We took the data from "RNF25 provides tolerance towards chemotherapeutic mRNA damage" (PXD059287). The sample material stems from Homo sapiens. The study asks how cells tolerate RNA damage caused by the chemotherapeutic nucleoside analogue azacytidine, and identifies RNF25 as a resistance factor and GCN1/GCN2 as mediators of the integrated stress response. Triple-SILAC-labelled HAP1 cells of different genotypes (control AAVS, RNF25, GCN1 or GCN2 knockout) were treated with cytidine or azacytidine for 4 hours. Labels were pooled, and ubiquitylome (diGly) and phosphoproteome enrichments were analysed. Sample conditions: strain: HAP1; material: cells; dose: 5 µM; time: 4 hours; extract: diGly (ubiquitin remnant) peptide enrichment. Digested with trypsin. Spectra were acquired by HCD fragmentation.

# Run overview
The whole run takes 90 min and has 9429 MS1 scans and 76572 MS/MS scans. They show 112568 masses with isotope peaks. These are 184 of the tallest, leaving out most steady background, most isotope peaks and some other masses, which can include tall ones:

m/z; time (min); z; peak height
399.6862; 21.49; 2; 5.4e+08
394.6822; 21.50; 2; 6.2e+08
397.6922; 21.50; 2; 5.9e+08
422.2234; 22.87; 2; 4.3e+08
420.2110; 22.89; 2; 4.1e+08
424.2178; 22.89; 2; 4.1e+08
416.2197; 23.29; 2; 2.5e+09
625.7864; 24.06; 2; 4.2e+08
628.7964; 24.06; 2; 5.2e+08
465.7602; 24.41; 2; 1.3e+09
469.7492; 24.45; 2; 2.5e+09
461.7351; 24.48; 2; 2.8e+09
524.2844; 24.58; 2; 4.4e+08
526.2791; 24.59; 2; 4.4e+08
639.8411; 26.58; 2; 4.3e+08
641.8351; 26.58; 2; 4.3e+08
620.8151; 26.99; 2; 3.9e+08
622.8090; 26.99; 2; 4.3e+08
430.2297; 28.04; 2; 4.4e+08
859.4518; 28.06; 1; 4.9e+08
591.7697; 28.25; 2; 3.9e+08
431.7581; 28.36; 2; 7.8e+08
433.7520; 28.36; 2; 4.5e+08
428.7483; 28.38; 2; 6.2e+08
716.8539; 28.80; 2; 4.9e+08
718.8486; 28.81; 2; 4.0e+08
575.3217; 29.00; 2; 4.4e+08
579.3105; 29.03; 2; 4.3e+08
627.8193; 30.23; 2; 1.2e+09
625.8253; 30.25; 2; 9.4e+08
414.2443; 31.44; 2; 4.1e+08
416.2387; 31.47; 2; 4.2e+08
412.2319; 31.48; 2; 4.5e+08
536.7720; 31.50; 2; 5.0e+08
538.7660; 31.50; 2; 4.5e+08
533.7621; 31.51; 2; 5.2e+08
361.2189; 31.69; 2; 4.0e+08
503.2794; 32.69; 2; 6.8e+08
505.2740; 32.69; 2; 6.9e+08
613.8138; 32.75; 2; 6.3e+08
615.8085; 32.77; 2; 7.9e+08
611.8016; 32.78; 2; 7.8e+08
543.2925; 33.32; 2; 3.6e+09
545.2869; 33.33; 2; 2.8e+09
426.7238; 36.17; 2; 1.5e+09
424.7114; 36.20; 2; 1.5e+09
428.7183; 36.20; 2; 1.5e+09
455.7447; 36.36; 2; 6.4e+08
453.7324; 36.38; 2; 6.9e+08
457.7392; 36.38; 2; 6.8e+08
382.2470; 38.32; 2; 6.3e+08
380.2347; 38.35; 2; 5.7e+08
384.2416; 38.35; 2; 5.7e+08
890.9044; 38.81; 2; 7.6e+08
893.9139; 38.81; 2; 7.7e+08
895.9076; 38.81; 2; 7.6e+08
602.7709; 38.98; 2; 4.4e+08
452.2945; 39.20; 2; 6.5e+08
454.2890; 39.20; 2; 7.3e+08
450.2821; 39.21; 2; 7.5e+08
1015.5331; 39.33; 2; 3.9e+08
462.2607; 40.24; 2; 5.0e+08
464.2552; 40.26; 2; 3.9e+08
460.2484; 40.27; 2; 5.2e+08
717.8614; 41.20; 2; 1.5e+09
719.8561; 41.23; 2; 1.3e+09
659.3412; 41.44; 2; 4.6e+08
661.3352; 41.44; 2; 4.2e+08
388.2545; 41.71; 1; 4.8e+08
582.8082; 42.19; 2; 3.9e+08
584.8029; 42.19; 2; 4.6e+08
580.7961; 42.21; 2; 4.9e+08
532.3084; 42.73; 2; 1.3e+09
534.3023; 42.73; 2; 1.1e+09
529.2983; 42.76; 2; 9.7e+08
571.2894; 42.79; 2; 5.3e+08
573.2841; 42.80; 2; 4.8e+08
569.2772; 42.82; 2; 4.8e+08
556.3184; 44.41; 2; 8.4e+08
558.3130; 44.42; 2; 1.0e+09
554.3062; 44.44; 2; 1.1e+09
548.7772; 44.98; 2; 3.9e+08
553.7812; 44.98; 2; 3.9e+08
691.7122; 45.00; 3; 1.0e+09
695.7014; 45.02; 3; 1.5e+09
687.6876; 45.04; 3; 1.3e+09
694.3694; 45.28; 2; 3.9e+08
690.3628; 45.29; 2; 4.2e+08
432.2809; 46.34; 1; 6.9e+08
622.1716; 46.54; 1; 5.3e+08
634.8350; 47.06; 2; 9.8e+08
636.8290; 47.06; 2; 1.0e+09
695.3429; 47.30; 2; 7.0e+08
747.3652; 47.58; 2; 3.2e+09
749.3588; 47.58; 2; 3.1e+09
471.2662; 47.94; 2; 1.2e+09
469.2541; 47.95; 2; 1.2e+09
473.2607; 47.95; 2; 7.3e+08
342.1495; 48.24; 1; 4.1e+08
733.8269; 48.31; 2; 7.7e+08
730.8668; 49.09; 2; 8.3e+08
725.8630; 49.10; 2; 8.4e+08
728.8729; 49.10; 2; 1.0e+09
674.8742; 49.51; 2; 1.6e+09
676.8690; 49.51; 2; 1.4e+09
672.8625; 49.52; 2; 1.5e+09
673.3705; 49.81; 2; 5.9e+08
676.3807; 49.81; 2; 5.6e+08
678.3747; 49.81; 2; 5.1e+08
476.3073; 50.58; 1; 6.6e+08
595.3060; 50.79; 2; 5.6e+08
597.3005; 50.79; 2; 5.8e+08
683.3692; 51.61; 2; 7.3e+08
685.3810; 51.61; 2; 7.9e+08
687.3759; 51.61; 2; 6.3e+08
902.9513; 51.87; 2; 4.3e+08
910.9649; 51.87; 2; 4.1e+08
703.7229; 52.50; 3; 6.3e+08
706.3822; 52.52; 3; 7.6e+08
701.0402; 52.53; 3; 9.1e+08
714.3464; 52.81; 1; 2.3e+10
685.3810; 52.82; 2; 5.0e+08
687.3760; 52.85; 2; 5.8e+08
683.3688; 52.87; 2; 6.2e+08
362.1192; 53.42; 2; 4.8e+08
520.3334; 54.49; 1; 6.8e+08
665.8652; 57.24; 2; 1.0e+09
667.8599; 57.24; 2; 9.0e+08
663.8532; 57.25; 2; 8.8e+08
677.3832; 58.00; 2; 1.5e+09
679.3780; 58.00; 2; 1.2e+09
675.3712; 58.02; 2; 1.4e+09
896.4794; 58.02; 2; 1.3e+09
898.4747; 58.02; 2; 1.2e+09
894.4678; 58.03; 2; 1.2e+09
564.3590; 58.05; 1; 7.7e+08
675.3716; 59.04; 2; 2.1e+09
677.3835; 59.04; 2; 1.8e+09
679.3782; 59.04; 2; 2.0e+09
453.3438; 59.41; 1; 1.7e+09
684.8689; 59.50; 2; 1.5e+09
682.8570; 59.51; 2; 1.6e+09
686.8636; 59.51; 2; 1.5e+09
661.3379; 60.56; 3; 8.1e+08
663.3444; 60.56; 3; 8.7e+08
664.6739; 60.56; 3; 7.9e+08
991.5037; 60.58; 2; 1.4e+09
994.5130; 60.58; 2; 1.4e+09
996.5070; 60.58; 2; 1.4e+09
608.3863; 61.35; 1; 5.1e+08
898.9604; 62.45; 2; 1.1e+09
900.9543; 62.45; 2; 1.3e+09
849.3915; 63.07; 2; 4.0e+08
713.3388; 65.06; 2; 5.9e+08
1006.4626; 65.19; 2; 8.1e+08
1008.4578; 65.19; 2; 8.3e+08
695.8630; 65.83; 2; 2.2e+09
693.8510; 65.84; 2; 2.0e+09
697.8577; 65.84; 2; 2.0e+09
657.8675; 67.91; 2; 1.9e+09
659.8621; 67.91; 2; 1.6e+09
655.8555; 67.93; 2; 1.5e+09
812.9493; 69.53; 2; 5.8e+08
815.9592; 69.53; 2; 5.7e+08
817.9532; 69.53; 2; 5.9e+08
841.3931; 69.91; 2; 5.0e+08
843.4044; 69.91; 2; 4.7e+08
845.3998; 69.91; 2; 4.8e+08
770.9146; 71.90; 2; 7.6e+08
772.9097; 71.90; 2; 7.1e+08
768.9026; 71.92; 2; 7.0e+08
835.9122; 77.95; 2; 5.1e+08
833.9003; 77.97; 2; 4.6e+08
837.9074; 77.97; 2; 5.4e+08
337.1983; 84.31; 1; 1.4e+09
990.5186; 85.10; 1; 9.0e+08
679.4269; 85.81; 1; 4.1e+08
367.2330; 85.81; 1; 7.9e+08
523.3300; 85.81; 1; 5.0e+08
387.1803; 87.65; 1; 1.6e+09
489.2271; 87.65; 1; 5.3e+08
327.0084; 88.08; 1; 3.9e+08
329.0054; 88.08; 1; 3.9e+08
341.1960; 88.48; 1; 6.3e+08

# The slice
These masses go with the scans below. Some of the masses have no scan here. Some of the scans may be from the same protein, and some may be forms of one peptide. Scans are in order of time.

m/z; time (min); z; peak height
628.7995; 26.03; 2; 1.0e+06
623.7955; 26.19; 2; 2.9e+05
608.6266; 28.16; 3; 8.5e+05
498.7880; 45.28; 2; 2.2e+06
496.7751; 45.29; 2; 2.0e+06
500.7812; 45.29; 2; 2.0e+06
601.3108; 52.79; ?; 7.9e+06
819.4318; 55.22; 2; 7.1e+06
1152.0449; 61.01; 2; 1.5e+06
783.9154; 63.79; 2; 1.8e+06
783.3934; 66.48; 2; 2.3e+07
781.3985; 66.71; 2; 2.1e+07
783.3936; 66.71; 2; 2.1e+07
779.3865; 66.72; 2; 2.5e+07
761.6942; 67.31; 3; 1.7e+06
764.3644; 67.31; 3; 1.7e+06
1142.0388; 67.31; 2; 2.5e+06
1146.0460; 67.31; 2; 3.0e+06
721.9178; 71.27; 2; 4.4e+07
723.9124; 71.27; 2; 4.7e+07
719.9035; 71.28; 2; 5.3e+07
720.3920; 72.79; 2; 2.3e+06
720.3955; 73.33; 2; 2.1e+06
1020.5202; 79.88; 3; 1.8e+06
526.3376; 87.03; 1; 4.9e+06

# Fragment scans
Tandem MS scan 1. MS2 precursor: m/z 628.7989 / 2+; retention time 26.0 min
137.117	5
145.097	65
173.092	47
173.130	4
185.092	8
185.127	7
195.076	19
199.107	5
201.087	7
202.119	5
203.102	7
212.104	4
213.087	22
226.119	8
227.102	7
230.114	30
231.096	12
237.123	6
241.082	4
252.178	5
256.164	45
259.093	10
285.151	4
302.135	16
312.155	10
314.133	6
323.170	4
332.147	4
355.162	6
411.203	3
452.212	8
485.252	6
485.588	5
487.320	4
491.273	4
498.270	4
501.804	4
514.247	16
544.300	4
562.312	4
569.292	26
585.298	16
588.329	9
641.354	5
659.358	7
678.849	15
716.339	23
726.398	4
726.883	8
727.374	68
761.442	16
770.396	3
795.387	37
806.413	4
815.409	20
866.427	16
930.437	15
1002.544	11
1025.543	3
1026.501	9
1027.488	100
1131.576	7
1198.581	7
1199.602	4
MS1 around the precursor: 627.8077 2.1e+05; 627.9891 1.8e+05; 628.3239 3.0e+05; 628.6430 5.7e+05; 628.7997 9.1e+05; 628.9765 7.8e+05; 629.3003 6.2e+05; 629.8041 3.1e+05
Peptide call: TQPDVMSQNAR[+10.0083]
Estimated confidence: 99%
Peak assignments:
- y1, 185.127
- a2, 202.119
- b2-H2O, 212.104
- b2-NH3, 213.087
- b2, 230.114
- y2, 256.164
- PDV internal, 312.155
- y4, 498.270
- y9²⁺, 514.247
- y5, 585.298
- y6, 716.339
- y7, 815.409
- y8, 930.437
- y9, 1027.488

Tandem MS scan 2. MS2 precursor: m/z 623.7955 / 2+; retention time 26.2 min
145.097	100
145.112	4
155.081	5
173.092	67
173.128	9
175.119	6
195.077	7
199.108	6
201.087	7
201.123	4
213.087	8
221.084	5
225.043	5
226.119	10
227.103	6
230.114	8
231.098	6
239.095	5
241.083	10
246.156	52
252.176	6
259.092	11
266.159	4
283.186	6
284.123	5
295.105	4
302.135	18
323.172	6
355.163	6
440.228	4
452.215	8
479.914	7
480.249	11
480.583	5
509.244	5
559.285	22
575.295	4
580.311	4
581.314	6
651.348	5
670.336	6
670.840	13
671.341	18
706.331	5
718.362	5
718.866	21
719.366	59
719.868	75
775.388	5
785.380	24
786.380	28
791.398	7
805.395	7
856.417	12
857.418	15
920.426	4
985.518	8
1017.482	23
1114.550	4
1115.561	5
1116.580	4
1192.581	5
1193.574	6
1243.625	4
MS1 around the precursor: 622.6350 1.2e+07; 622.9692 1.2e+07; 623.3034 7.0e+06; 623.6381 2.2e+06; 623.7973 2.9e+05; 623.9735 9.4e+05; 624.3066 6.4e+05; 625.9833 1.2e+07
Compared with scan 1, the neutral mass is about 10.01 Da lighter. Shared peaks include scan 1's b2. Shifted by that mass: that scan's y1 to 175.119, y2 to 246.156, y5 to 575.295, y6 to 706.331, y7 to 805.395.
Peptide call: TQPDVMSQNAR
Estimated confidence: 90%
Peak assignments:
- y1, 175.119
- b2-NH3, 213.087
- b2, 230.114
- y2, 246.156
- y9²⁺, 509.244
- y5, 575.295
- y6, 706.331
- y7, 805.395
- y8, 920.426
- y9, 1017.482
Probable co-eluting peptide: TAEEPPQEKAPEPTDAR, charge 3, m/z 622.63; its peaks: b2 173.092, b3 302.135, y5 559.285, y7 785.380, y8 856.417

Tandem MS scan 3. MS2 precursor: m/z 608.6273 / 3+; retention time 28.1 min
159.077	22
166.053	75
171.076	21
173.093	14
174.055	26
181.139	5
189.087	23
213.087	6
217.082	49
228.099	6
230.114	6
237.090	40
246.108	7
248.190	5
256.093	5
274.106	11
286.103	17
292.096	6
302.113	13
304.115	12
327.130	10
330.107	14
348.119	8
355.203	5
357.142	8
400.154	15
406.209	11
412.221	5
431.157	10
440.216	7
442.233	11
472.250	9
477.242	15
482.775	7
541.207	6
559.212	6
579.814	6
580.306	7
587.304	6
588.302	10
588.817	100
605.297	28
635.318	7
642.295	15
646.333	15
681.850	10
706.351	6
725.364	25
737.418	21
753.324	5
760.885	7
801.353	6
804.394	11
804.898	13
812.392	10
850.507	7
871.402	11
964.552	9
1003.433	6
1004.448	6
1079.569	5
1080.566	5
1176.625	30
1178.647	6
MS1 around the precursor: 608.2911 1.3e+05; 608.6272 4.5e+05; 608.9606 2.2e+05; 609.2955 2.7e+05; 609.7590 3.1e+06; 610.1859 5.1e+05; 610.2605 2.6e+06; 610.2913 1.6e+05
Peptide call: TDSASADPDNLK[+4.0251]YSSSR[+6.0201]
Estimated confidence: 99%
Peak assignments:
- SA internal, 159.077
- y1, 181.139
- a2, 189.087
- DP internal, 213.087
- b2, 217.082
- SAS-H2O internal, 228.099
- ASA internal, 230.114
- SAS internal, 246.108
- DSA-H2O internal, 256.093
- DSA internal, 274.106
- b3-H2O, 286.103
- b3, 304.115
- PDN internal, 327.130
- y3, 355.203
- b4-H2O, 357.142
- PDNL internal, 440.216
- y4, 442.233
- y8²⁺, 482.775
- y10-H2O²⁺, 579.814
- y10-NH3²⁺, 580.306
- y10²⁺, 588.817
- y5, 605.297
- y11²⁺, 646.333
- y12²⁺, 681.850
- y13²⁺, 725.364
- y6, 737.418
- y14²⁺, 760.885
- y15²⁺, 804.394
- y15²⁺+i, 804.898
- y7, 850.507
- y8, 964.552
- y9, 1079.569
- y9+i, 1080.566
- y10, 1176.625

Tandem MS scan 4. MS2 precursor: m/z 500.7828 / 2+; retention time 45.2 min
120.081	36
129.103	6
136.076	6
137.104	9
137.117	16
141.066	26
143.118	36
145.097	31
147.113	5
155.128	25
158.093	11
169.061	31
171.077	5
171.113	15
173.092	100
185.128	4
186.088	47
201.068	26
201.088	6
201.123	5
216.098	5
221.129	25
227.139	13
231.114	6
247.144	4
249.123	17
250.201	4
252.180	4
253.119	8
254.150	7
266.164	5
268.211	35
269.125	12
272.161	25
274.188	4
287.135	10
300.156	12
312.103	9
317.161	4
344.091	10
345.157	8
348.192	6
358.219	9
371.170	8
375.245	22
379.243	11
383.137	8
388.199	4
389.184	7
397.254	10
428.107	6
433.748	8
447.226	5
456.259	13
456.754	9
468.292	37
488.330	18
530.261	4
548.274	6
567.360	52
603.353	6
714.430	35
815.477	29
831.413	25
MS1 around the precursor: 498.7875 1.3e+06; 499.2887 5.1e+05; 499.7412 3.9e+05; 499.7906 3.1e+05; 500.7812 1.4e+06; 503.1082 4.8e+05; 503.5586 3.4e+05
Peptide call: ANTFVAELK[+8.0142]
Estimated confidence: 99%
Peak assignments:
- immonium F, 120.081
- y1-H2O, 137.117
- y1, 155.128
- a2, 158.093
- b2-NH3, 169.061
- b2, 186.088
- y2-H2O, 250.201
- y2, 268.211
- b3-H2O, 269.125
- b3, 287.135
- VAE internal, 300.156
- TFV internal, 348.192
- y3-H2O, 379.243
- y3, 397.254
- FVAE internal, 447.226
- y8-H2O²⁺, 456.259
- y8-NH3²⁺, 456.754
- y4, 468.292
- y5, 567.360
- y6, 714.430
- y7, 815.477

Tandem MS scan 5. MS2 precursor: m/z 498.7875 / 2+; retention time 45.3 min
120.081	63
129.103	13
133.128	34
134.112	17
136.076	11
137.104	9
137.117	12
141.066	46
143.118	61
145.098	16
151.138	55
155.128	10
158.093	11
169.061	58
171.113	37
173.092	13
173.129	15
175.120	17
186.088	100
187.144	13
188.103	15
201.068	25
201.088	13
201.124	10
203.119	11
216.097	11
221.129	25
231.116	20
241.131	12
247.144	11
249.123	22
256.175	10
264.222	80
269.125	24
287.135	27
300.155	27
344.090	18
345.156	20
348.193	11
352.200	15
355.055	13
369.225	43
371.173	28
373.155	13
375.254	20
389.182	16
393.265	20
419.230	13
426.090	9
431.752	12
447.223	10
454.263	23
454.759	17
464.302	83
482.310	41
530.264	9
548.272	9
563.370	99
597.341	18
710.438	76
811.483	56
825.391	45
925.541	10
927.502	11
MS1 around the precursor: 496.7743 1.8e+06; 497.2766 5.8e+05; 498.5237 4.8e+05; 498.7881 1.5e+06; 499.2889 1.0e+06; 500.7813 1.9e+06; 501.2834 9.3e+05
Against scan 4, the neutral mass is about 3.99 Da lighter. Shared peaks include scan 4's b2 and b3. Moved by the same mass: that scan's y1 to 151.138, y2 to 264.222, y3 to 393.265, y4 to 464.302, y5 to 563.370.
Peptide call: ANTFVAELK[+4.0251]
Estimated confidence: 99%
Peak assignments:
- immonium F, 120.081
- y1-H2O, 133.128
- y1-NH3, 134.112
- VA-CO internal, 143.118
- y1, 151.138
- a2, 158.093
- b2-NH3, 169.061
- VA internal, 171.113
- AE-CO internal, 173.092
- b2, 186.088
- NT-CO internal, 188.103
- AE internal, 201.088
- NT internal, 216.097
- TF-CO internal, 221.129
- FV internal, 247.144
- TF internal, 249.123
- y2, 264.222
- b3-H2O, 269.125
- b3, 287.135
- VAE internal, 300.155
- TFV internal, 348.193
- y3-H2O, 375.254
- y3, 393.265
- TFVA internal, 419.230
- FVAE internal, 447.223
- y8-H2O²⁺, 454.263
- y8-NH3²⁺, 454.759
- y4, 464.302
- y5, 563.370
- y6, 710.438
- y7, 811.483

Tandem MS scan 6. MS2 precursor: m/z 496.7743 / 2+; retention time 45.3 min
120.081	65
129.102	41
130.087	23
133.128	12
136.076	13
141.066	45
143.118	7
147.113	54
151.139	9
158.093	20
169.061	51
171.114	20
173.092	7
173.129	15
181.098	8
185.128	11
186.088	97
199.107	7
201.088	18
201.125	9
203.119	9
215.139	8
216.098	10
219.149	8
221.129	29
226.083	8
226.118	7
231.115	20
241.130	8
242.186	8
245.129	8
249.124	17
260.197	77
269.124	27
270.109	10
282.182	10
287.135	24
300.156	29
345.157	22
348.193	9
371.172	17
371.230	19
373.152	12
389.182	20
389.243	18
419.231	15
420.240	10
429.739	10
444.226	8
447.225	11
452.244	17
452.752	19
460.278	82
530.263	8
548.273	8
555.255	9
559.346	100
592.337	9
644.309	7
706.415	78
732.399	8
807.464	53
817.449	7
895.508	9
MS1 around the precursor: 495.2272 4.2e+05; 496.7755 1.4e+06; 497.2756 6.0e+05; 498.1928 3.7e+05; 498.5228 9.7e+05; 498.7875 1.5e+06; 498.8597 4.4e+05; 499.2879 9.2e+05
Against scan 5, the neutral mass is about 4.03 Da lighter. Shared peaks include scan 5's b2 and b3. Shifted by that mass: scan 5's y1 to 147.113, y2 to 260.197, y3 to 389.243, y4 to 460.278, y5 to 559.346.
Peptide call: ANTFVAELK
Estimated confidence: 99%
Peak assignments:
- immonium F, 120.081
- y1-H2O, 129.102
- y1-NH3, 130.087
- VA-CO internal, 143.118
- y1, 147.113
- a2, 158.093
- b2-NH3, 169.061
- VA internal, 171.114
- AE-CO internal, 173.092
- b2, 186.088
- AE internal, 201.088
- NT internal, 216.098
- TF-CO internal, 221.129
- TF-H2O internal, 231.115
- y2-H2O, 242.186
- TF internal, 249.124
- y2, 260.197
- b3-H2O, 269.124
- b3-NH3, 270.109
- b3, 287.135
- VAE internal, 300.156
- TFV internal, 348.193
- y3-H2O, 371.230
- y3, 389.243
- TFVA internal, 419.231
- FVAE internal, 447.225
- y4, 460.278
- y5, 559.346
- y6, 706.415
- y7, 807.464

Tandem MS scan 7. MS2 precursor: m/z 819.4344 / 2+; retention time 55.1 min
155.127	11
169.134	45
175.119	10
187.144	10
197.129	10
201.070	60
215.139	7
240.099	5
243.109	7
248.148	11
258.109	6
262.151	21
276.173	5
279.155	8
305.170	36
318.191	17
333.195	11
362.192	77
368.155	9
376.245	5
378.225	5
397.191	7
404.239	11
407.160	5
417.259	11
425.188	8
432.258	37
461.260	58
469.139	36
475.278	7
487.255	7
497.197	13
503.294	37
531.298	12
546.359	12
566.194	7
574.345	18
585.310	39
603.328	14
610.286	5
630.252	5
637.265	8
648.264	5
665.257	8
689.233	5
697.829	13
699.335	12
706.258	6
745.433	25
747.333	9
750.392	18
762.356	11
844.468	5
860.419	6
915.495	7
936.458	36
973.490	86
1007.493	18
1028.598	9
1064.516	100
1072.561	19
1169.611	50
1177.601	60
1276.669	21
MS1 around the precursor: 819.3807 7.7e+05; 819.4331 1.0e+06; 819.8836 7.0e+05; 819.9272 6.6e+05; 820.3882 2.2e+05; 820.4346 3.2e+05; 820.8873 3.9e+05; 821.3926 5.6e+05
Peptide call: [-17.0265]-QQQEILAAKPWTK[+114.0429]
Estimated confidence: 85%
Alternatives: [-17.0265]-QQQEILAAK[+114.0429]PWTK - 5%
Peak assignments (first sequence):
- b2, 240.099
- b3, 368.155
- b4, 497.197
- b5, 610.286
- y6, 844.468
- y7, 915.495
- y8, 1028.598
- b10-H2O, 1072.561
- b11, 1276.669

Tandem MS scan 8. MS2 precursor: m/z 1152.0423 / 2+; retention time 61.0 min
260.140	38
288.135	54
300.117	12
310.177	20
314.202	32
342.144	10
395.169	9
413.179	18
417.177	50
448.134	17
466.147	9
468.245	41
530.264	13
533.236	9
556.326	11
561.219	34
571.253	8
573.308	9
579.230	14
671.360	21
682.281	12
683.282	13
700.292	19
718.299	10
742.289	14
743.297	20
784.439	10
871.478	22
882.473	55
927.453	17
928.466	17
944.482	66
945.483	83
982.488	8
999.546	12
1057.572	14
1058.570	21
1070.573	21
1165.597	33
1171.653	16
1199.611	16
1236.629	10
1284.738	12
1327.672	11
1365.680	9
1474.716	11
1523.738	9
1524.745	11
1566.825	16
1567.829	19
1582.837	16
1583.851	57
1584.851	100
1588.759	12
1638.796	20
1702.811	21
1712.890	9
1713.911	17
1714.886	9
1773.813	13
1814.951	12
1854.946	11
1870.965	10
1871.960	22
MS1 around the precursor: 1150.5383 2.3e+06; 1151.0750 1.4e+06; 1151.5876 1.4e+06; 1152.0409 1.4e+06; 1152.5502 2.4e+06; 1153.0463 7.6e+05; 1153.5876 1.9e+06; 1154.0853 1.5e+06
Peptide call: TWELANNM[+15.9949]QEAQSIDEIYK[+4.0251]
Estimated confidence: 99%
Peak assignments:
- a2, 260.140
- b2, 288.135
- y2, 314.202
- b3, 417.177
- b4, 530.264
- y4, 556.326
- y5, 671.360
- y6, 784.439
- y7, 871.478
- y8-NH3, 982.488
- y8, 999.546
- y9, 1070.573
- y10, 1199.611
- y11, 1327.672
- y12, 1474.716
- y13, 1588.759
- y14-CH4SO, 1638.796
- y14, 1702.811
- y15, 1773.813

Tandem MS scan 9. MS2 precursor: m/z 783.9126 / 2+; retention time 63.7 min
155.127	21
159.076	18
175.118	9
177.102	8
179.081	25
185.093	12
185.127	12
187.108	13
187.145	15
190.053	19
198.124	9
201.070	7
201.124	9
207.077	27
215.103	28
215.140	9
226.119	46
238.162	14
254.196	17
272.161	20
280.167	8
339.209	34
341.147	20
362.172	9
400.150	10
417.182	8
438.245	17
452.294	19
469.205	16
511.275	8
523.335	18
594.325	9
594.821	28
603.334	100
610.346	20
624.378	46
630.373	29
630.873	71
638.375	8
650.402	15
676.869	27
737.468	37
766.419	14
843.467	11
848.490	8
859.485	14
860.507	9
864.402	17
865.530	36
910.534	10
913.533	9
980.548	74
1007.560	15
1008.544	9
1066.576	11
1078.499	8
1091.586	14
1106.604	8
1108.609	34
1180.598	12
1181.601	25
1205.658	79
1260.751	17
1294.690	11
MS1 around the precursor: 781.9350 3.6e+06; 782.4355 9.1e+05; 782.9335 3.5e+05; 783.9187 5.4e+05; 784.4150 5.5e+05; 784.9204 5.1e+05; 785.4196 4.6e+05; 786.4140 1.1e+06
Peptide call: VDFPQDQLTALTGR[+6.0201]
Estimated confidence: 99%
Peak assignments:
- TG internal, 159.076
- AL internal, 185.127
- a2, 187.108
- LT-CO internal, 187.145
- PQ-CO internal, 198.124
- b2, 215.103
- LT internal, 215.140
- PQ internal, 226.119
- y2, 238.162
- LTG internal, 272.161
- y3, 339.209
- PQD internal, 341.147
- b3, 362.172
- y4, 452.294
- PQDQ internal, 469.205
- y5, 523.335
- y11-H2O²⁺, 594.325
- y11-NH3²⁺, 594.821
- y11²⁺, 603.334
- y6, 624.378
- y12²⁺, 676.869
- y7, 737.468
- y8-NH3, 848.490
- y8, 865.530
- y9, 980.548
- y10-NH3, 1091.586
- y10, 1108.609
- y11, 1205.658

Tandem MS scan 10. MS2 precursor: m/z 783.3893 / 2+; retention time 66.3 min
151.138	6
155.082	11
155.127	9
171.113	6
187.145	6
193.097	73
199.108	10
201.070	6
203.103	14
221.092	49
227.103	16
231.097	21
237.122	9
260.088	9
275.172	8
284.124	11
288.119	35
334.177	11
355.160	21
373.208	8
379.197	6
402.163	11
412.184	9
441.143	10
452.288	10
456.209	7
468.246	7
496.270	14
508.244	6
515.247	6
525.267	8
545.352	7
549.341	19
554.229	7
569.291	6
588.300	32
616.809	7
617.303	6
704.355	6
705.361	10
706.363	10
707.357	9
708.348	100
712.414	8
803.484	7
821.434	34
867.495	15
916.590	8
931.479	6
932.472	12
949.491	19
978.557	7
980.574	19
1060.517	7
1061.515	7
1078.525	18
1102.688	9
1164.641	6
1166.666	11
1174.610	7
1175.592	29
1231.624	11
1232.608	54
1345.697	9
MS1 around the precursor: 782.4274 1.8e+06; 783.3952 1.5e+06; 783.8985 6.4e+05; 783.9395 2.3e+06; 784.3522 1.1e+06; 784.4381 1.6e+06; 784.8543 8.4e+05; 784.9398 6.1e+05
Peptide call: GYLGPEQLPDC[+125.0477]LK[+8.0142]
Estimated confidence: 90%
Peak assignments:
- GP internal, 155.082
- y1, 155.127
- LG internal, 171.113
- a2, 193.097
- PE-CO internal, 199.108
- b2, 221.092
- PE internal, 227.103
- GPE internal, 284.124
- b3, 334.177
- PEQ internal, 355.160
- GPEQ internal, 412.184
- PDC[+125.0477] internal, 441.143
- PEQL internal, 468.246
- y3, 496.270
- LPDC[+125.0477] internal, 554.229
- y9²⁺, 588.300
- y10²⁺, 616.809
- b6, 617.303
- y5, 708.348
- y6, 821.434
- y7-H2O, 931.479
- y7-NH3, 932.472
- y7, 949.491
- y8-H2O, 1060.517
- y8-NH3, 1061.515
- y8, 1078.525
- y9, 1175.592
- y10, 1232.608
- y11, 1345.697

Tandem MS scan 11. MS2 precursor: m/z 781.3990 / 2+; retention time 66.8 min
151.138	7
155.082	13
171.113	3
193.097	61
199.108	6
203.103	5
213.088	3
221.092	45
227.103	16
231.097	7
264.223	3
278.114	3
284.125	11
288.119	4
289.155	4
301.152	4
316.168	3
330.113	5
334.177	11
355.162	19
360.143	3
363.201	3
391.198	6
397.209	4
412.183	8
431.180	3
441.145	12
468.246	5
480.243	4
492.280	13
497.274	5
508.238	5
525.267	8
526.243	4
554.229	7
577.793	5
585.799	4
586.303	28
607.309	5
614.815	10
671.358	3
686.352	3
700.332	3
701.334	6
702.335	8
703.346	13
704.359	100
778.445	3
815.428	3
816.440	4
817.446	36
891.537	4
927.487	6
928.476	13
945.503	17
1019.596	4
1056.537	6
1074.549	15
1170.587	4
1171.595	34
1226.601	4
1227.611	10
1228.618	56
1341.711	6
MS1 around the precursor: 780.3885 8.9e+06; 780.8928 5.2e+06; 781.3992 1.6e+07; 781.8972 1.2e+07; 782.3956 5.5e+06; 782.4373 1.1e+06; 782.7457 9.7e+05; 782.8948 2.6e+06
Relative to scan 10, this peptide measures about 3.98 Da lighter. Shared peaks include that scan's b2 and b3. Shifted by that mass: that scan's y3 to 492.280, y5 to 704.359, y6 to 817.446, y7 to 945.503, y8 to 1074.549.
Peptide call: GYLGPEQLPDC[+125.0477]LK[+4.0251]
Estimated confidence: 90%
Peak assignments:
- y1, 151.138
- GP internal, 155.082
- LG internal, 171.113
- a2, 193.097
- PE-CO internal, 199.108
- PD internal, 213.088
- b2, 221.092
- PE internal, 227.103
- y2, 264.223
- GPE internal, 284.125
- b3-H2O, 316.168
- b3, 334.177
- PEQ internal, 355.162
- a4, 363.201
- b4, 391.198
- LGPE internal, 397.209
- GPEQ internal, 412.183
- PDC[+125.0477] internal, 441.145
- PEQL internal, 468.246
- y3, 492.280
- LPDC[+125.0477] internal, 554.229
- y9-NH3²⁺, 577.793
- y9²⁺, 586.303
- y4, 607.309
- y10²⁺, 614.815
- y11²⁺, 671.358
- y5-H2O, 686.352
- y5, 704.359
- y6, 817.446
- y7-H2O, 927.487
- y7-NH3, 928.476
- y7, 945.503
- y8-H2O, 1056.537
- y8, 1074.549
- y9, 1171.595
- y10, 1228.618
- y11, 1341.711

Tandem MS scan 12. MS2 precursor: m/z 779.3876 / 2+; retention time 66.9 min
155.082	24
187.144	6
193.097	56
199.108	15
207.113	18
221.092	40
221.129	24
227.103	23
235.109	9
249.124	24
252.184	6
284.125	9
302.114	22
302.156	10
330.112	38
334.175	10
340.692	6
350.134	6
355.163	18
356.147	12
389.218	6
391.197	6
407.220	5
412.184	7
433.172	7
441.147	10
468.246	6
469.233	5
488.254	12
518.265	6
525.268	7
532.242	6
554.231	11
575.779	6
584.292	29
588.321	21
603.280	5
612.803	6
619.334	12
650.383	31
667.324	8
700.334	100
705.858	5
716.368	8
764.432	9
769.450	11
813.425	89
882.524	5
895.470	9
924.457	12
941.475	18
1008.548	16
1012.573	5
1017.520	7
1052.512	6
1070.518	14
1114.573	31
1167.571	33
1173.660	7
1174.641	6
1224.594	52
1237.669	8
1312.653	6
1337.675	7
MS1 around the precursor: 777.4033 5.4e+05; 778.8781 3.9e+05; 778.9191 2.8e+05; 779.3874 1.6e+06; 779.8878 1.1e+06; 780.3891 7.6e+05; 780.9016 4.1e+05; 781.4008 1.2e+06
Relative to scan 11, this peptide measures about 4.02 Da lighter. Shared peaks include that scan's b2, b3 and b4. Moved by the same mass: that scan's y4 to 603.280, y5 to 700.334, y6 to 813.425, y7 to 941.475, y9 to 1167.571.
Peptide call: GYLGPEQLPDC[+125.0477]LK
Estimated confidence: 90%
Peak assignments:
- GP internal, 155.082
- a2, 193.097
- PE-CO internal, 199.108
- b2, 221.092
- PE internal, 227.103
- GPE internal, 284.125
- b3, 334.175
- PEQ internal, 355.163
- b4, 391.197
- y6²⁺, 407.220
- GPEQ internal, 412.184
- PDC[+125.0477] internal, 441.147
- PEQL internal, 468.246
- b5, 488.254
- LPDC[+125.0477] internal, 554.231
- y9-NH3²⁺, 575.779
- y9²⁺, 584.292
- y4, 603.280
- y10²⁺, 612.803
- y5, 700.334
- y6, 813.425
- y7-NH3, 924.457
- y7, 941.475
- b10-H2O, 1052.512
- b10, 1070.518
- y9, 1167.571
- y10, 1224.594
- y11, 1337.675

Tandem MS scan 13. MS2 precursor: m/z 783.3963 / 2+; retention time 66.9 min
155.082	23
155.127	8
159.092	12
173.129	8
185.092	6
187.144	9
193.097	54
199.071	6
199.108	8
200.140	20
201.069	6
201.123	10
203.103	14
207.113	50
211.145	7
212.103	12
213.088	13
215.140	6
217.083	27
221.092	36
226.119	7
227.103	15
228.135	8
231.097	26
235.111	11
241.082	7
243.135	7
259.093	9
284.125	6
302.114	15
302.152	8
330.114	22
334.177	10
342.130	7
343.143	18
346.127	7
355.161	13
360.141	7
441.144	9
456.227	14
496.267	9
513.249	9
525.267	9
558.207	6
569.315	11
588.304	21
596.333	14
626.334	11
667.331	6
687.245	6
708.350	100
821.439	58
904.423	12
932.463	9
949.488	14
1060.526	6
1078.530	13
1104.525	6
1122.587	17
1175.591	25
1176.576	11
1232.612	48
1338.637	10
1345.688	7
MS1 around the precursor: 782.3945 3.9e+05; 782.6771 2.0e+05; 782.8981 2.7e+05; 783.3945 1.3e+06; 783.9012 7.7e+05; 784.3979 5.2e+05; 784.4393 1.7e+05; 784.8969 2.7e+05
Same precursor as scan 10. Shared peaks include that scan's y5, y6, y7, y8, y9, y9²⁺, y10 and y11.
Peptide call: GYLGPEQLPDC[+125.0477]LK[+8.0142]
Estimated confidence: 90%
Peak assignments:
- GP internal, 155.082
- y1, 155.127
- PD-CO internal, 185.092
- a2, 193.097
- PE-CO internal, 199.108
- LP internal, 211.145
- PD internal, 213.088
- b2, 221.092
- PE internal, 227.103
- GPE internal, 284.125
- b3, 334.177
- PEQ internal, 355.161
- PDC[+125.0477] internal, 441.144
- y3, 496.267
- y9²⁺, 588.304
- y5, 708.350
- y6, 821.439
- y7-NH3, 932.463
- y7, 949.488
- y8-H2O, 1060.526
- y8, 1078.530
- y9, 1175.591
- y10, 1232.612
- y11, 1345.688

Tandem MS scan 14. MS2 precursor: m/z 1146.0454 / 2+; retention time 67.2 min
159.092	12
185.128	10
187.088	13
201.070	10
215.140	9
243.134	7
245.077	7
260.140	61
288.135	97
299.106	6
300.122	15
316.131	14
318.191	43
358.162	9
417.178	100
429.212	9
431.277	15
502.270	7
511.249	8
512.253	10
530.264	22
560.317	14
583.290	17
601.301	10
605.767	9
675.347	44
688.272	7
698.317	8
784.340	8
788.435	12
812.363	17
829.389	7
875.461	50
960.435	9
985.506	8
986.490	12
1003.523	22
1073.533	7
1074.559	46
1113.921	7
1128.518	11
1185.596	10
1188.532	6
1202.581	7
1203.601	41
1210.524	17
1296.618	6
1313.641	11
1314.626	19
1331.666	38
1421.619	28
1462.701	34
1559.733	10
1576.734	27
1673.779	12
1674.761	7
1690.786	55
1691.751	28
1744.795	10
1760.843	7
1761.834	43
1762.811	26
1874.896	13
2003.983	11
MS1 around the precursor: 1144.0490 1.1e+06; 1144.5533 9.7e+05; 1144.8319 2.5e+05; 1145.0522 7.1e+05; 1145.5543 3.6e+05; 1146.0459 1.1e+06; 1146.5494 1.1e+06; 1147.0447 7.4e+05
Compared with scan 8, this peptide measures about 11.99 Da lighter. The peaks in common include scan 8's b2, b3 and b4. Moved by the same mass: scan 8's y12 to 1462.701, y13 to 1576.734, y14 to 1690.786, y15 to 1761.834.
Peptide call: TWELANNMQEAQSIDEIYK[+8.0142]
Estimated confidence: 99%
Peak assignments:
- immonium W, 159.092
- LA internal, 185.128
- EL-CO internal, 215.140
- EL internal, 243.134
- DE internal, 245.077
- a2, 260.140
- b2, 288.135
- WE internal, 316.131
- y2, 318.191
- IDE internal, 358.162
- b3, 417.178
- WEL internal, 429.212
- y3, 431.277
- a4, 502.270
- b4-H2O, 512.253
- b4, 530.264
- y4, 560.317
- b5-H2O, 583.290
- b5, 601.301
- y5, 675.347
- b6-NH3, 698.317
- y6, 788.435
- b7-NH3, 812.363
- b7, 829.389
- y7, 875.461
- b8, 960.435
- y8-H2O, 985.506
- y8-NH3, 986.490
- y8, 1003.523
- y9, 1074.559
- y10-H2O, 1185.596
- y10, 1203.601
- y11-H2O, 1313.641
- y11-NH3, 1314.626
- y11, 1331.666
- y12, 1462.701
- y13-NH3, 1559.733
- y13, 1576.734
- y14-NH3, 1673.779
- y14, 1690.786
- y15-NH3, 1744.795
- y15, 1761.834
- y16, 1874.896

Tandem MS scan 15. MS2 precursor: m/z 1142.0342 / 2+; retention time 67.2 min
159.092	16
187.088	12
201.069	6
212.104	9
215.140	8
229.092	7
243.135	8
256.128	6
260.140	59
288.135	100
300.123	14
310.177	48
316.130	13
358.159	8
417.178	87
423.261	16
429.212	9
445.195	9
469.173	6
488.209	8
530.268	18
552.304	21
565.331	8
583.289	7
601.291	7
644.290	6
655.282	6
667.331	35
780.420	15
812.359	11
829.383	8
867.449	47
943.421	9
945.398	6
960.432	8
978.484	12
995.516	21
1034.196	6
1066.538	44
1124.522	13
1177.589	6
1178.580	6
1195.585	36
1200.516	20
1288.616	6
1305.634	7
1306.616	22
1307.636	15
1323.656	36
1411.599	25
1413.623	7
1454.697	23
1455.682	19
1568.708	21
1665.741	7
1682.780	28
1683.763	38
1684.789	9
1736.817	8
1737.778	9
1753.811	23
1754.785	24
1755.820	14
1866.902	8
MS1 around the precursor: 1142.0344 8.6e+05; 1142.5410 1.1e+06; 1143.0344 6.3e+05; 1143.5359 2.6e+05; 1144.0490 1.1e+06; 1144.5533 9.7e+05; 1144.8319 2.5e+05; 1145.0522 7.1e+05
Relative to scan 14, the neutral mass is about 8.02 Da lighter. Shared peaks include that scan's b2, b3, b4, b5, b7 and b8. Moved by the same mass: scan 14's y2 to 310.177, y3 to 423.261, y4 to 552.304, y5 to 667.331, y6 to 780.420.
Peptide call: TWELANNMQEAQSIDEIYK
Estimated confidence: 99%
Peak assignments:
- immonium W, 159.092
- EL-CO internal, 215.140
- NN internal, 229.092
- EL internal, 243.135
- a2, 260.140
- b2, 288.135
- y2, 310.177
- WE internal, 316.130
- IDE internal, 358.159
- b3, 417.178
- y3, 423.261
- WEL internal, 429.212
- SIDE internal, 445.195
- b4, 530.268
- y4, 552.304
- b5-H2O, 583.289
- b5, 601.291
- y5, 667.331
- y6, 780.420
- b7-NH3, 812.359
- b7, 829.383
- y7, 867.449
- b8, 960.432
- y8-NH3, 978.484
- y8, 995.516
- y9, 1066.538
- y10-H2O, 1177.589
- y10-NH3, 1178.580
- y10, 1195.585
- b10-NH3, 1200.516
- y11-H2O, 1305.634
- y11-NH3, 1306.616
- y11, 1323.656
- y12, 1454.697
- y13, 1568.708
- y14-NH3, 1665.741
- y14, 1682.780
- y15, 1753.811
- y16, 1866.902

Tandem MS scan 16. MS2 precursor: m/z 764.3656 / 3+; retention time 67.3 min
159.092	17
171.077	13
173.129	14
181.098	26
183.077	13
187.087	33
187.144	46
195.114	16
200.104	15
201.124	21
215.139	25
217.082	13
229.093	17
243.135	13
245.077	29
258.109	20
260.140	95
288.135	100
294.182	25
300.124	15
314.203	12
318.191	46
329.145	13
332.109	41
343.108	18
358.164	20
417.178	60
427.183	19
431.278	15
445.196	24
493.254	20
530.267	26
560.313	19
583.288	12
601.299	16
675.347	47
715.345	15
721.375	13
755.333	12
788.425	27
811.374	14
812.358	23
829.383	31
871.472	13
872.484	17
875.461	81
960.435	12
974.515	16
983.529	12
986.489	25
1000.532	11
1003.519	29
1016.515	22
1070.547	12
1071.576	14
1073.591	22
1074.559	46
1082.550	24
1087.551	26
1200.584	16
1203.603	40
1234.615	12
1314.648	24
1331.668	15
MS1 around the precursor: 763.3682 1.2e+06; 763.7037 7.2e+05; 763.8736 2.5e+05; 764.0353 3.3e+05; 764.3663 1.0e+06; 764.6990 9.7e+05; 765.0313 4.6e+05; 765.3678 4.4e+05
The same neutral mass as scan 14, at another charge and at about the same time. The peaks in common include scan 14's y4, y5, y6, y7, y8, y9, y10 and y11.
Peptide call: TWELANNMQEAQSIDEIYK[+8.0142]
Estimated confidence: 99%
Peak assignments:
- immonium W, 159.092
- SI-CO internal, 173.129
- AQ internal, 200.104
- SI internal, 201.124
- EL-CO internal, 215.139
- DE-CO internal, 217.082
- NN internal, 229.093
- EL internal, 243.135
- DE internal, 245.077
- QE internal, 258.109
- a2, 260.140
- b2, 288.135
- y2, 318.191
- QEA internal, 329.145
- IDE internal, 358.164
- b3, 417.178
- y3, 431.278
- SIDE internal, 445.196
- y8-H2O²⁺, 493.254
- b4, 530.267
- y4, 560.313
- b5-H2O, 583.288
- b5, 601.299
- y5, 675.347
- b6, 715.345
- y6, 788.425
- b7-H2O, 811.374
- b7-NH3, 812.358
- b7, 829.383
- y7, 875.461
- b8, 960.435
- y8-NH3, 986.489
- y8, 1003.519
- y9, 1074.559
- y10, 1203.603
- y11-NH3, 1314.648
- y11, 1331.668

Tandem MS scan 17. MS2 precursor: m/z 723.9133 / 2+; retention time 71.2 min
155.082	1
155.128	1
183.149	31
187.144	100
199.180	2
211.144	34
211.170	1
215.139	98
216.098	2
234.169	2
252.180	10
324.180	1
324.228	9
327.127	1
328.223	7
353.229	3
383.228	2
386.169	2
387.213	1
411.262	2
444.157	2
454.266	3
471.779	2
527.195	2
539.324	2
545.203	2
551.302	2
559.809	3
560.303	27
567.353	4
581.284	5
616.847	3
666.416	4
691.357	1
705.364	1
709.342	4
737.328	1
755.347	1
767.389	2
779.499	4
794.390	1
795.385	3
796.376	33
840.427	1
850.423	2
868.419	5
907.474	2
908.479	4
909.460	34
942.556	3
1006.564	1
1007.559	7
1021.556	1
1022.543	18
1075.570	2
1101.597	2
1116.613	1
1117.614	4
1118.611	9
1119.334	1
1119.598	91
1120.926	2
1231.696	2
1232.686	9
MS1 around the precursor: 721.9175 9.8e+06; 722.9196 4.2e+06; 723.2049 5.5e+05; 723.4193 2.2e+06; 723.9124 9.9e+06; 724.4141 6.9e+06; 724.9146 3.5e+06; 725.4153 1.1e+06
Peptide call: TIIPLISQC[+125.0477]TPK[+8.0142]
Estimated confidence: 90%
Peak assignments:
- y1, 155.128
- IP-CO internal, 183.149
- a2, 187.144
- IP internal, 211.144
- b2, 215.139
- SQ internal, 216.098
- y2-H2O, 234.169
- y2, 252.180
- IIP internal, 324.228
- b3, 328.223
- y3, 353.229
- PLIS internal, 411.262
- SQC[+125.0477] internal, 444.157
- SQC[+125.0477]T internal, 545.203
- y9-H2O²⁺, 551.302
- y9²⁺, 560.303
- y4, 581.284
- y10²⁺, 616.847
- y5, 709.342
- y6, 796.376
- y7, 909.460
- y8, 1022.543
- y9-H2O, 1101.597
- y9, 1119.598
- y10, 1232.686

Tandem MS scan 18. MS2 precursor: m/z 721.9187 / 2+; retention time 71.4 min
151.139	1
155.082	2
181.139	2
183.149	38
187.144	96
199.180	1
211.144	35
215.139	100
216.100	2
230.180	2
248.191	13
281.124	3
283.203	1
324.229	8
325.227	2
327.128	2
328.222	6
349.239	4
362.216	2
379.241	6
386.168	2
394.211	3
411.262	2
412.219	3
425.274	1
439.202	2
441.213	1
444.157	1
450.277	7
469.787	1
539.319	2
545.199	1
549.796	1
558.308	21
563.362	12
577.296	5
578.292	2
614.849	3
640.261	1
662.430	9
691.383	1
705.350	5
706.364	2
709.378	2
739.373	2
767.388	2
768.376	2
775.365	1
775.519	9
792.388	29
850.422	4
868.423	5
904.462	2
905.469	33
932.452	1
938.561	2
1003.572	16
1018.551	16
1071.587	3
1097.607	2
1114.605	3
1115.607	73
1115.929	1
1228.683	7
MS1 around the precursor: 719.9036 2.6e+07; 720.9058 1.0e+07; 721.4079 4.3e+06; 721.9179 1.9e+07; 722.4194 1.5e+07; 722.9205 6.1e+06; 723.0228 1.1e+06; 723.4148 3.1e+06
Relative to scan 17, this peptide measures about 3.99 Da lighter. Shared peaks include scan 17's b2 and b3. Moved by the same mass: that scan's y1 to 151.139, y2 to 248.191, y3 to 349.239, y4 to 577.296, y5 to 705.350.
Peptide call: TIIPLISQC[+125.0477]TPK[+4.0251]
Estimated confidence: 90%
Peak assignments:
- y1, 151.139
- IP-CO internal, 183.149
- a2, 187.144
- IP internal, 211.144
- b2, 215.139
- SQ internal, 216.100
- y2-H2O, 230.180
- y2, 248.191
- IIP internal, 324.229
- b3, 328.222
- y3, 349.239
- PLIS internal, 411.262
- b4, 425.274
- SQC[+125.0477] internal, 444.157
- PLISQ internal, 539.319
- SQC[+125.0477]T internal, 545.199
- y9-NH3²⁺, 549.796
- y9²⁺, 558.308
- y4, 577.296
- y10²⁺, 614.849
- y5, 705.350
- y6-NH3, 775.365
- y6, 792.388
- y7, 905.469
- y8, 1018.551
- y9-H2O, 1097.607
- y9, 1115.607
- y10, 1228.683

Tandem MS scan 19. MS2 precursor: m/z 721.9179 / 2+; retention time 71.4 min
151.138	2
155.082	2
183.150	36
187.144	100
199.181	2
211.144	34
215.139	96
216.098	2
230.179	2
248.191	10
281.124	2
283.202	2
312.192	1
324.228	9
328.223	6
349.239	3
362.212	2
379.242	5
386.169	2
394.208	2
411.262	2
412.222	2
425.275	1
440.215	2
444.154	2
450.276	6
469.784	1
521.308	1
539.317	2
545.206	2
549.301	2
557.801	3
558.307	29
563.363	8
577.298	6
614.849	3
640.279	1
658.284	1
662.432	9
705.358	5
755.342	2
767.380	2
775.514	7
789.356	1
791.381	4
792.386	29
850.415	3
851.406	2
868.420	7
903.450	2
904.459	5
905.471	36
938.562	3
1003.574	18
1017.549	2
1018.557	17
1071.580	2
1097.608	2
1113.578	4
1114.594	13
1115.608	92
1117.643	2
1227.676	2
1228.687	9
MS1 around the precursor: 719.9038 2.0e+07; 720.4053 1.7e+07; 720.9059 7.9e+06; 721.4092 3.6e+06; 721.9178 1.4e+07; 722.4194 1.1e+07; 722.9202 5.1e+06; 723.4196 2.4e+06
Same precursor as scan 18 and at about the same time. Recurring here: that scan's y5, y6, y7, y8, y9, y9²⁺, y10 and y10²⁺.
Peptide call: TIIPLISQC[+125.0477]TPK[+4.0251]
Estimated confidence: 90%
Peak assignments:
- y1, 151.138
- IP-CO internal, 183.150
- a2, 187.144
- IP internal, 211.144
- b2, 215.139
- SQ internal, 216.098
- y2-H2O, 230.179
- y2, 248.191
- IIP internal, 324.228
- b3, 328.223
- y3, 349.239
- PLIS internal, 411.262
- b4, 425.275
- SQC[+125.0477] internal, 444.154
- PLISQ internal, 539.317
- SQC[+125.0477]T internal, 545.206
- y9-H2O²⁺, 549.301
- y9²⁺, 558.307
- y4, 577.298
- y10²⁺, 614.849
- y5, 705.358
- PLISQC[+125.0477] internal, 767.380
- y6, 792.386
- y7, 905.471
- y8, 1018.557
- y9, 1115.608
- y10, 1228.687

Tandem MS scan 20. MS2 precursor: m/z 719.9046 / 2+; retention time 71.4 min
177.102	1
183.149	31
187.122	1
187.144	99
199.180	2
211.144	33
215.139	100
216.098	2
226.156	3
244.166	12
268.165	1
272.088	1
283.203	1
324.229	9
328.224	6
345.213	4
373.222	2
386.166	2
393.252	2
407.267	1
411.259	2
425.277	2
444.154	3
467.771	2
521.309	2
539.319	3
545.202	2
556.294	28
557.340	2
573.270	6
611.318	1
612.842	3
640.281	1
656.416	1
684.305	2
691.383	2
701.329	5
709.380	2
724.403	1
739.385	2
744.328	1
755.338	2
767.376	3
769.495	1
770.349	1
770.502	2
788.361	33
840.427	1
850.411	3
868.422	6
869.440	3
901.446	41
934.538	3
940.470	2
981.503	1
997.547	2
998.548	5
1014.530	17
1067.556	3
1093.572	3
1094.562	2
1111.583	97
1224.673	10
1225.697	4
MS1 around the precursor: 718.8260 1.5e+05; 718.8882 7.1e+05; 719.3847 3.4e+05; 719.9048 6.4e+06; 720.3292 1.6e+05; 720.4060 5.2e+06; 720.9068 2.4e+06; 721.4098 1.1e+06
Relative to scan 19, this peptide measures about 4.03 Da lighter. Recurring here: that scan's b2, b3 and b4. Moved by the same mass: that scan's y2 to 244.166, y3 to 345.213, y4 to 573.270, y5 to 701.329, y6 to 788.361.
Peptide call: TIIPLISQC[+125.0477]TPK
Estimated confidence: 90%
Peak assignments:
- IP-CO internal, 183.149
- a2, 187.144
- IP internal, 211.144
- b2, 215.139
- SQ internal, 216.098
- y2-H2O, 226.156
- y2, 244.166
- IIP internal, 324.229
- b3, 328.224
- y3, 345.213
- b4-H2O, 407.267
- PLIS internal, 411.259
- b4, 425.277
- SQC[+125.0477] internal, 444.154
- PLISQ internal, 539.319
- SQC[+125.0477]T internal, 545.202
- y9²⁺, 556.294
- y4, 573.270
- y10²⁺, 612.842
- y5-NH3, 684.305
- y5, 701.329
- PLISQC[+125.0477] internal, 767.376
- y6-H2O, 770.349
- y6, 788.361
- y7, 901.446
- y8, 1014.530
- y9-H2O, 1093.572
- y9-NH3, 1094.562
- y9, 1111.583
- y10, 1224.673

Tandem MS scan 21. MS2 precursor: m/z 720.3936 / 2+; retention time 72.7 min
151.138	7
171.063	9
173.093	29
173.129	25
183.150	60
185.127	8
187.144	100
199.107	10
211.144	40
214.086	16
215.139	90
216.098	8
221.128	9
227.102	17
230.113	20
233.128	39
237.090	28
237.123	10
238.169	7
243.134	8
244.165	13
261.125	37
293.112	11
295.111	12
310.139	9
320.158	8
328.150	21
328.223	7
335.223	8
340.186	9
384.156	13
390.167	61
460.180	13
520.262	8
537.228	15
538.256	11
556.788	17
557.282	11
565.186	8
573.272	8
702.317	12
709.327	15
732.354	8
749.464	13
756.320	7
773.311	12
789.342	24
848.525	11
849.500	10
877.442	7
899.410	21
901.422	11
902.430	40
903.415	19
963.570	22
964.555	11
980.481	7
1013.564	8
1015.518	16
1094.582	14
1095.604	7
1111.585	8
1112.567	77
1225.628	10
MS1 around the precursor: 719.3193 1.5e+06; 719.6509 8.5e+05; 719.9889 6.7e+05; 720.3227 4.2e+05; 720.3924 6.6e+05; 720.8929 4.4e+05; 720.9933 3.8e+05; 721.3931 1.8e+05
Against scan 20, the neutral mass is about 0.98 Da heavier. Shared peaks include that scan's b2, b3, y2 and y4. Shifted by that mass: scan 20's y5 to 702.317, y6 to 789.342, y7 to 902.430, y8 to 1015.518, y9 to 1112.567.
Peptide call: TIIPLISQ[+0.9840]C[+125.0477]TPK
Estimated confidence: 90%
Peak assignments:
- a2, 187.144
- b2, 215.139
- y2, 244.165
- b3, 328.223
- y9²⁺, 556.788
- y4, 573.272
- y5, 702.317
- y6, 789.342
- b8-H2O, 849.500
- y7, 902.430
- y8, 1015.518
- y9, 1112.567
- y10, 1225.628

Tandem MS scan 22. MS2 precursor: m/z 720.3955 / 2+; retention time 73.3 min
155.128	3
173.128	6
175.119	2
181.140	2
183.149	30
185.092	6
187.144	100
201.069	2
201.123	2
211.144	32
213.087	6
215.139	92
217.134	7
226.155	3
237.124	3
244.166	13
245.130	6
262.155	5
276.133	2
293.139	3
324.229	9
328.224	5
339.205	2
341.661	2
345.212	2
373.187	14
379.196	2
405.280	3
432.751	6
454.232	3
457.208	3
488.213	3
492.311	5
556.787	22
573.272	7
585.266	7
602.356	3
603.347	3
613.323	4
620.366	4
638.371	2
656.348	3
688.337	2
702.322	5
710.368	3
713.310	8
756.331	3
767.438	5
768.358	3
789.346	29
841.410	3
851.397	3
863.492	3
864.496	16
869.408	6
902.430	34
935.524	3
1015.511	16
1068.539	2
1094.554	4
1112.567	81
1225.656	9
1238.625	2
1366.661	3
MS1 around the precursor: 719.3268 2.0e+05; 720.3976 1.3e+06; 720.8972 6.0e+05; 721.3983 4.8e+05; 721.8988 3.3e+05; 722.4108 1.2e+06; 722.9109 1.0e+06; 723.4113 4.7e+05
The same precursor as scan 21. Shared peaks include scan 21's y2, y4, y6, y7, y8, y9, y9²⁺ and y10.
Peptide call: TIIPLISQ[+0.9840]C[+125.0477]TPK
Estimated confidence: 90%
Peak assignments:
- IS-CO internal, 173.128
- IP-CO internal, 183.149
- a2, 187.144
- IS internal, 201.123
- IP internal, 211.144
- b2, 215.139
- y2-H2O, 226.155
- y2, 244.166
- IIP internal, 324.229
- b3, 328.224
- y3, 345.212
- y9²⁺, 556.787
- y4, 573.272
- y10²⁺, 613.323
- PLISQ[+0.9840]C[+125.0477] internal, 768.358
- y6, 789.346
- y7, 902.430
- y8, 1015.511
- y9-H2O, 1094.554
- y9, 1112.567
- y10, 1225.656

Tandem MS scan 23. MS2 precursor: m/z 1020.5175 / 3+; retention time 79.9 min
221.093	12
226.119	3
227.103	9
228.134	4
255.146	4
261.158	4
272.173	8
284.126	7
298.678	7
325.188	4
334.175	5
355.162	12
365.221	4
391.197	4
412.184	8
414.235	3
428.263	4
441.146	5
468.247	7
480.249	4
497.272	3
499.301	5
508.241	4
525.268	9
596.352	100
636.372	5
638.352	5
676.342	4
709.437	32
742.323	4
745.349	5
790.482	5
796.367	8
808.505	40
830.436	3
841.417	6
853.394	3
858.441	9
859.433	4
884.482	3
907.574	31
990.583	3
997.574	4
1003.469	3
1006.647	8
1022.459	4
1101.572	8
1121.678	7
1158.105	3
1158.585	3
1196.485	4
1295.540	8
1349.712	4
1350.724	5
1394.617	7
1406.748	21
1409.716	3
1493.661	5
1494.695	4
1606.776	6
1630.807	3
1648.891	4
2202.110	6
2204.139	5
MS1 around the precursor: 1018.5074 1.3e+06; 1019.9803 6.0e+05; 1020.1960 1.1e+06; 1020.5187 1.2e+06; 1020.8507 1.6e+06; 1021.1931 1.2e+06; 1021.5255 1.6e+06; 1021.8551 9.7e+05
Against scan 12, this peptide measures about 1501.77 Da heavier. Recurring here: scan 12's b2, b3 and b4. Shifted by that mass, divided by the ion's charge: that scan's y5 to 2202.110 (y18 here), y6²⁺ to 1158.105 (y19²⁺ here).
Peptide call: GYLGPEQLPDC[+125.0477]LK[+114.0429]GC[+125.0477]DVVVIPAGVPR
Estimated confidence: 90%
Peak assignments:
- b2, 221.093
- PAG internal, 226.119
- PE internal, 227.103
- AGV internal, 228.134
- y2-NH3, 255.146
- y2, 272.173
- GPE internal, 284.126
- y6²⁺, 298.678
- PAGV internal, 325.188
- b3, 334.175
- PEQ internal, 355.162
- b4, 391.197
- GPEQ internal, 412.184
- y4, 428.263
- PDC[+125.0477] internal, 441.146
- PEQL internal, 468.247
- y5, 499.301
- y6, 596.352
- y7, 709.437
- b7, 745.349
- PDC[+125.0477]LK[+114.0429] internal, 796.367
- y8, 808.505
- b8-NH3, 841.417
- PDC[+125.0477]LK[+114.0429]G internal, 853.394
- b8, 858.441
- y9, 907.574
- y10, 1006.647
- y18²⁺, 1101.572
- y11, 1121.678
- y19²⁺, 1158.105
- y12, 1349.712
- y12+i, 1350.724
- b12-NH3, 1394.617
- y13, 1406.748
- y14, 1648.891
- y18, 2202.110

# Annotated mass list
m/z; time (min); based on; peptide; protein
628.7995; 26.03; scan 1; TQPDVMSQNAR[+10.0083]; SMG1
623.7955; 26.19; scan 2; TQPDVMSQNAR; SMG1
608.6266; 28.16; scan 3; TDSASADPDNLK[+4.0251]YSSSR[+6.0201]; SMG1
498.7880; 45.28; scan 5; ANTFVAELK[+4.0251]; MDH2
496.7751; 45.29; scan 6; ANTFVAELK; MDH2
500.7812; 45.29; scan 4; ANTFVAELK[+8.0142]; MDH2
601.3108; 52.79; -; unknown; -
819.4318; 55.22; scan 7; [-17.0265]-QQQEILAAKPWTK[+114.0429] (site uncertain); COPS5
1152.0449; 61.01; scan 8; TWELANNM[+15.9949]QEAQSIDEIYK[+4.0251]; COPS5
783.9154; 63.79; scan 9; VDFPQDQLTALTGR[+6.0201]; MDH2
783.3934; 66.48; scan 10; GYLGPEQLPDC[+125.0477]LK[+8.0142]; MDH2
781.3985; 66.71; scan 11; GYLGPEQLPDC[+125.0477]LK[+4.0251]; MDH2
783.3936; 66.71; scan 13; GYLGPEQLPDC[+125.0477]LK[+8.0142]; MDH2
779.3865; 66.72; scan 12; GYLGPEQLPDC[+125.0477]LK; MDH2
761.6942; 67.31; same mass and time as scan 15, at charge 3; TWELANNMQEAQSIDEIYK; COPS5
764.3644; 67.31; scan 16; TWELANNMQEAQSIDEIYK[+8.0142]; COPS5
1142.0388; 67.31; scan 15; TWELANNMQEAQSIDEIYK; COPS5
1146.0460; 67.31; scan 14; TWELANNMQEAQSIDEIYK[+8.0142]; COPS5
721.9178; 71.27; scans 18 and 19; TIIPLISQC[+125.0477]TPK[+4.0251]; MDH2
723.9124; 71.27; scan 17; TIIPLISQC[+125.0477]TPK[+8.0142]; MDH2
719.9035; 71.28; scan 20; TIIPLISQC[+125.0477]TPK; MDH2
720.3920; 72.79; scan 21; TIIPLISQ[+0.9840]C[+125.0477]TPK; MDH2
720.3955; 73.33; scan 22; TIIPLISQ[+0.9840]C[+125.0477]TPK; MDH2
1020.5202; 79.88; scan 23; GYLGPEQLPDC[+125.0477]LK[+114.0429]GC[+125.0477]DVVVIPAGVPR; MDH2
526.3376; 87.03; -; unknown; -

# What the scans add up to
- Scans 1, 2 and 3: 2 peptides of Serine/threonine-protein kinase SMG1 (SMG1, Q96Q15). These scans cover residues 32-48 and 3550-3560 of its 3661 residues.
- Scans 4, 5, 6, 9, 10, 11, 12, 13, 17, 18, 19, 20, 21, 22 and 23: 5 peptides of Malate dehydrogenase, mitochondrial (MDH2, P40926). These scans cover residues 79-104, 177-185 and 204-229 of its 338 residues.
- Scans 7, 8, 14, 15 and 16: 2 peptides of COP9 signalosome complex subunit 5 (COPS5, Q92905). These scans cover residues 12-30 and 35-47 of its 334 residues.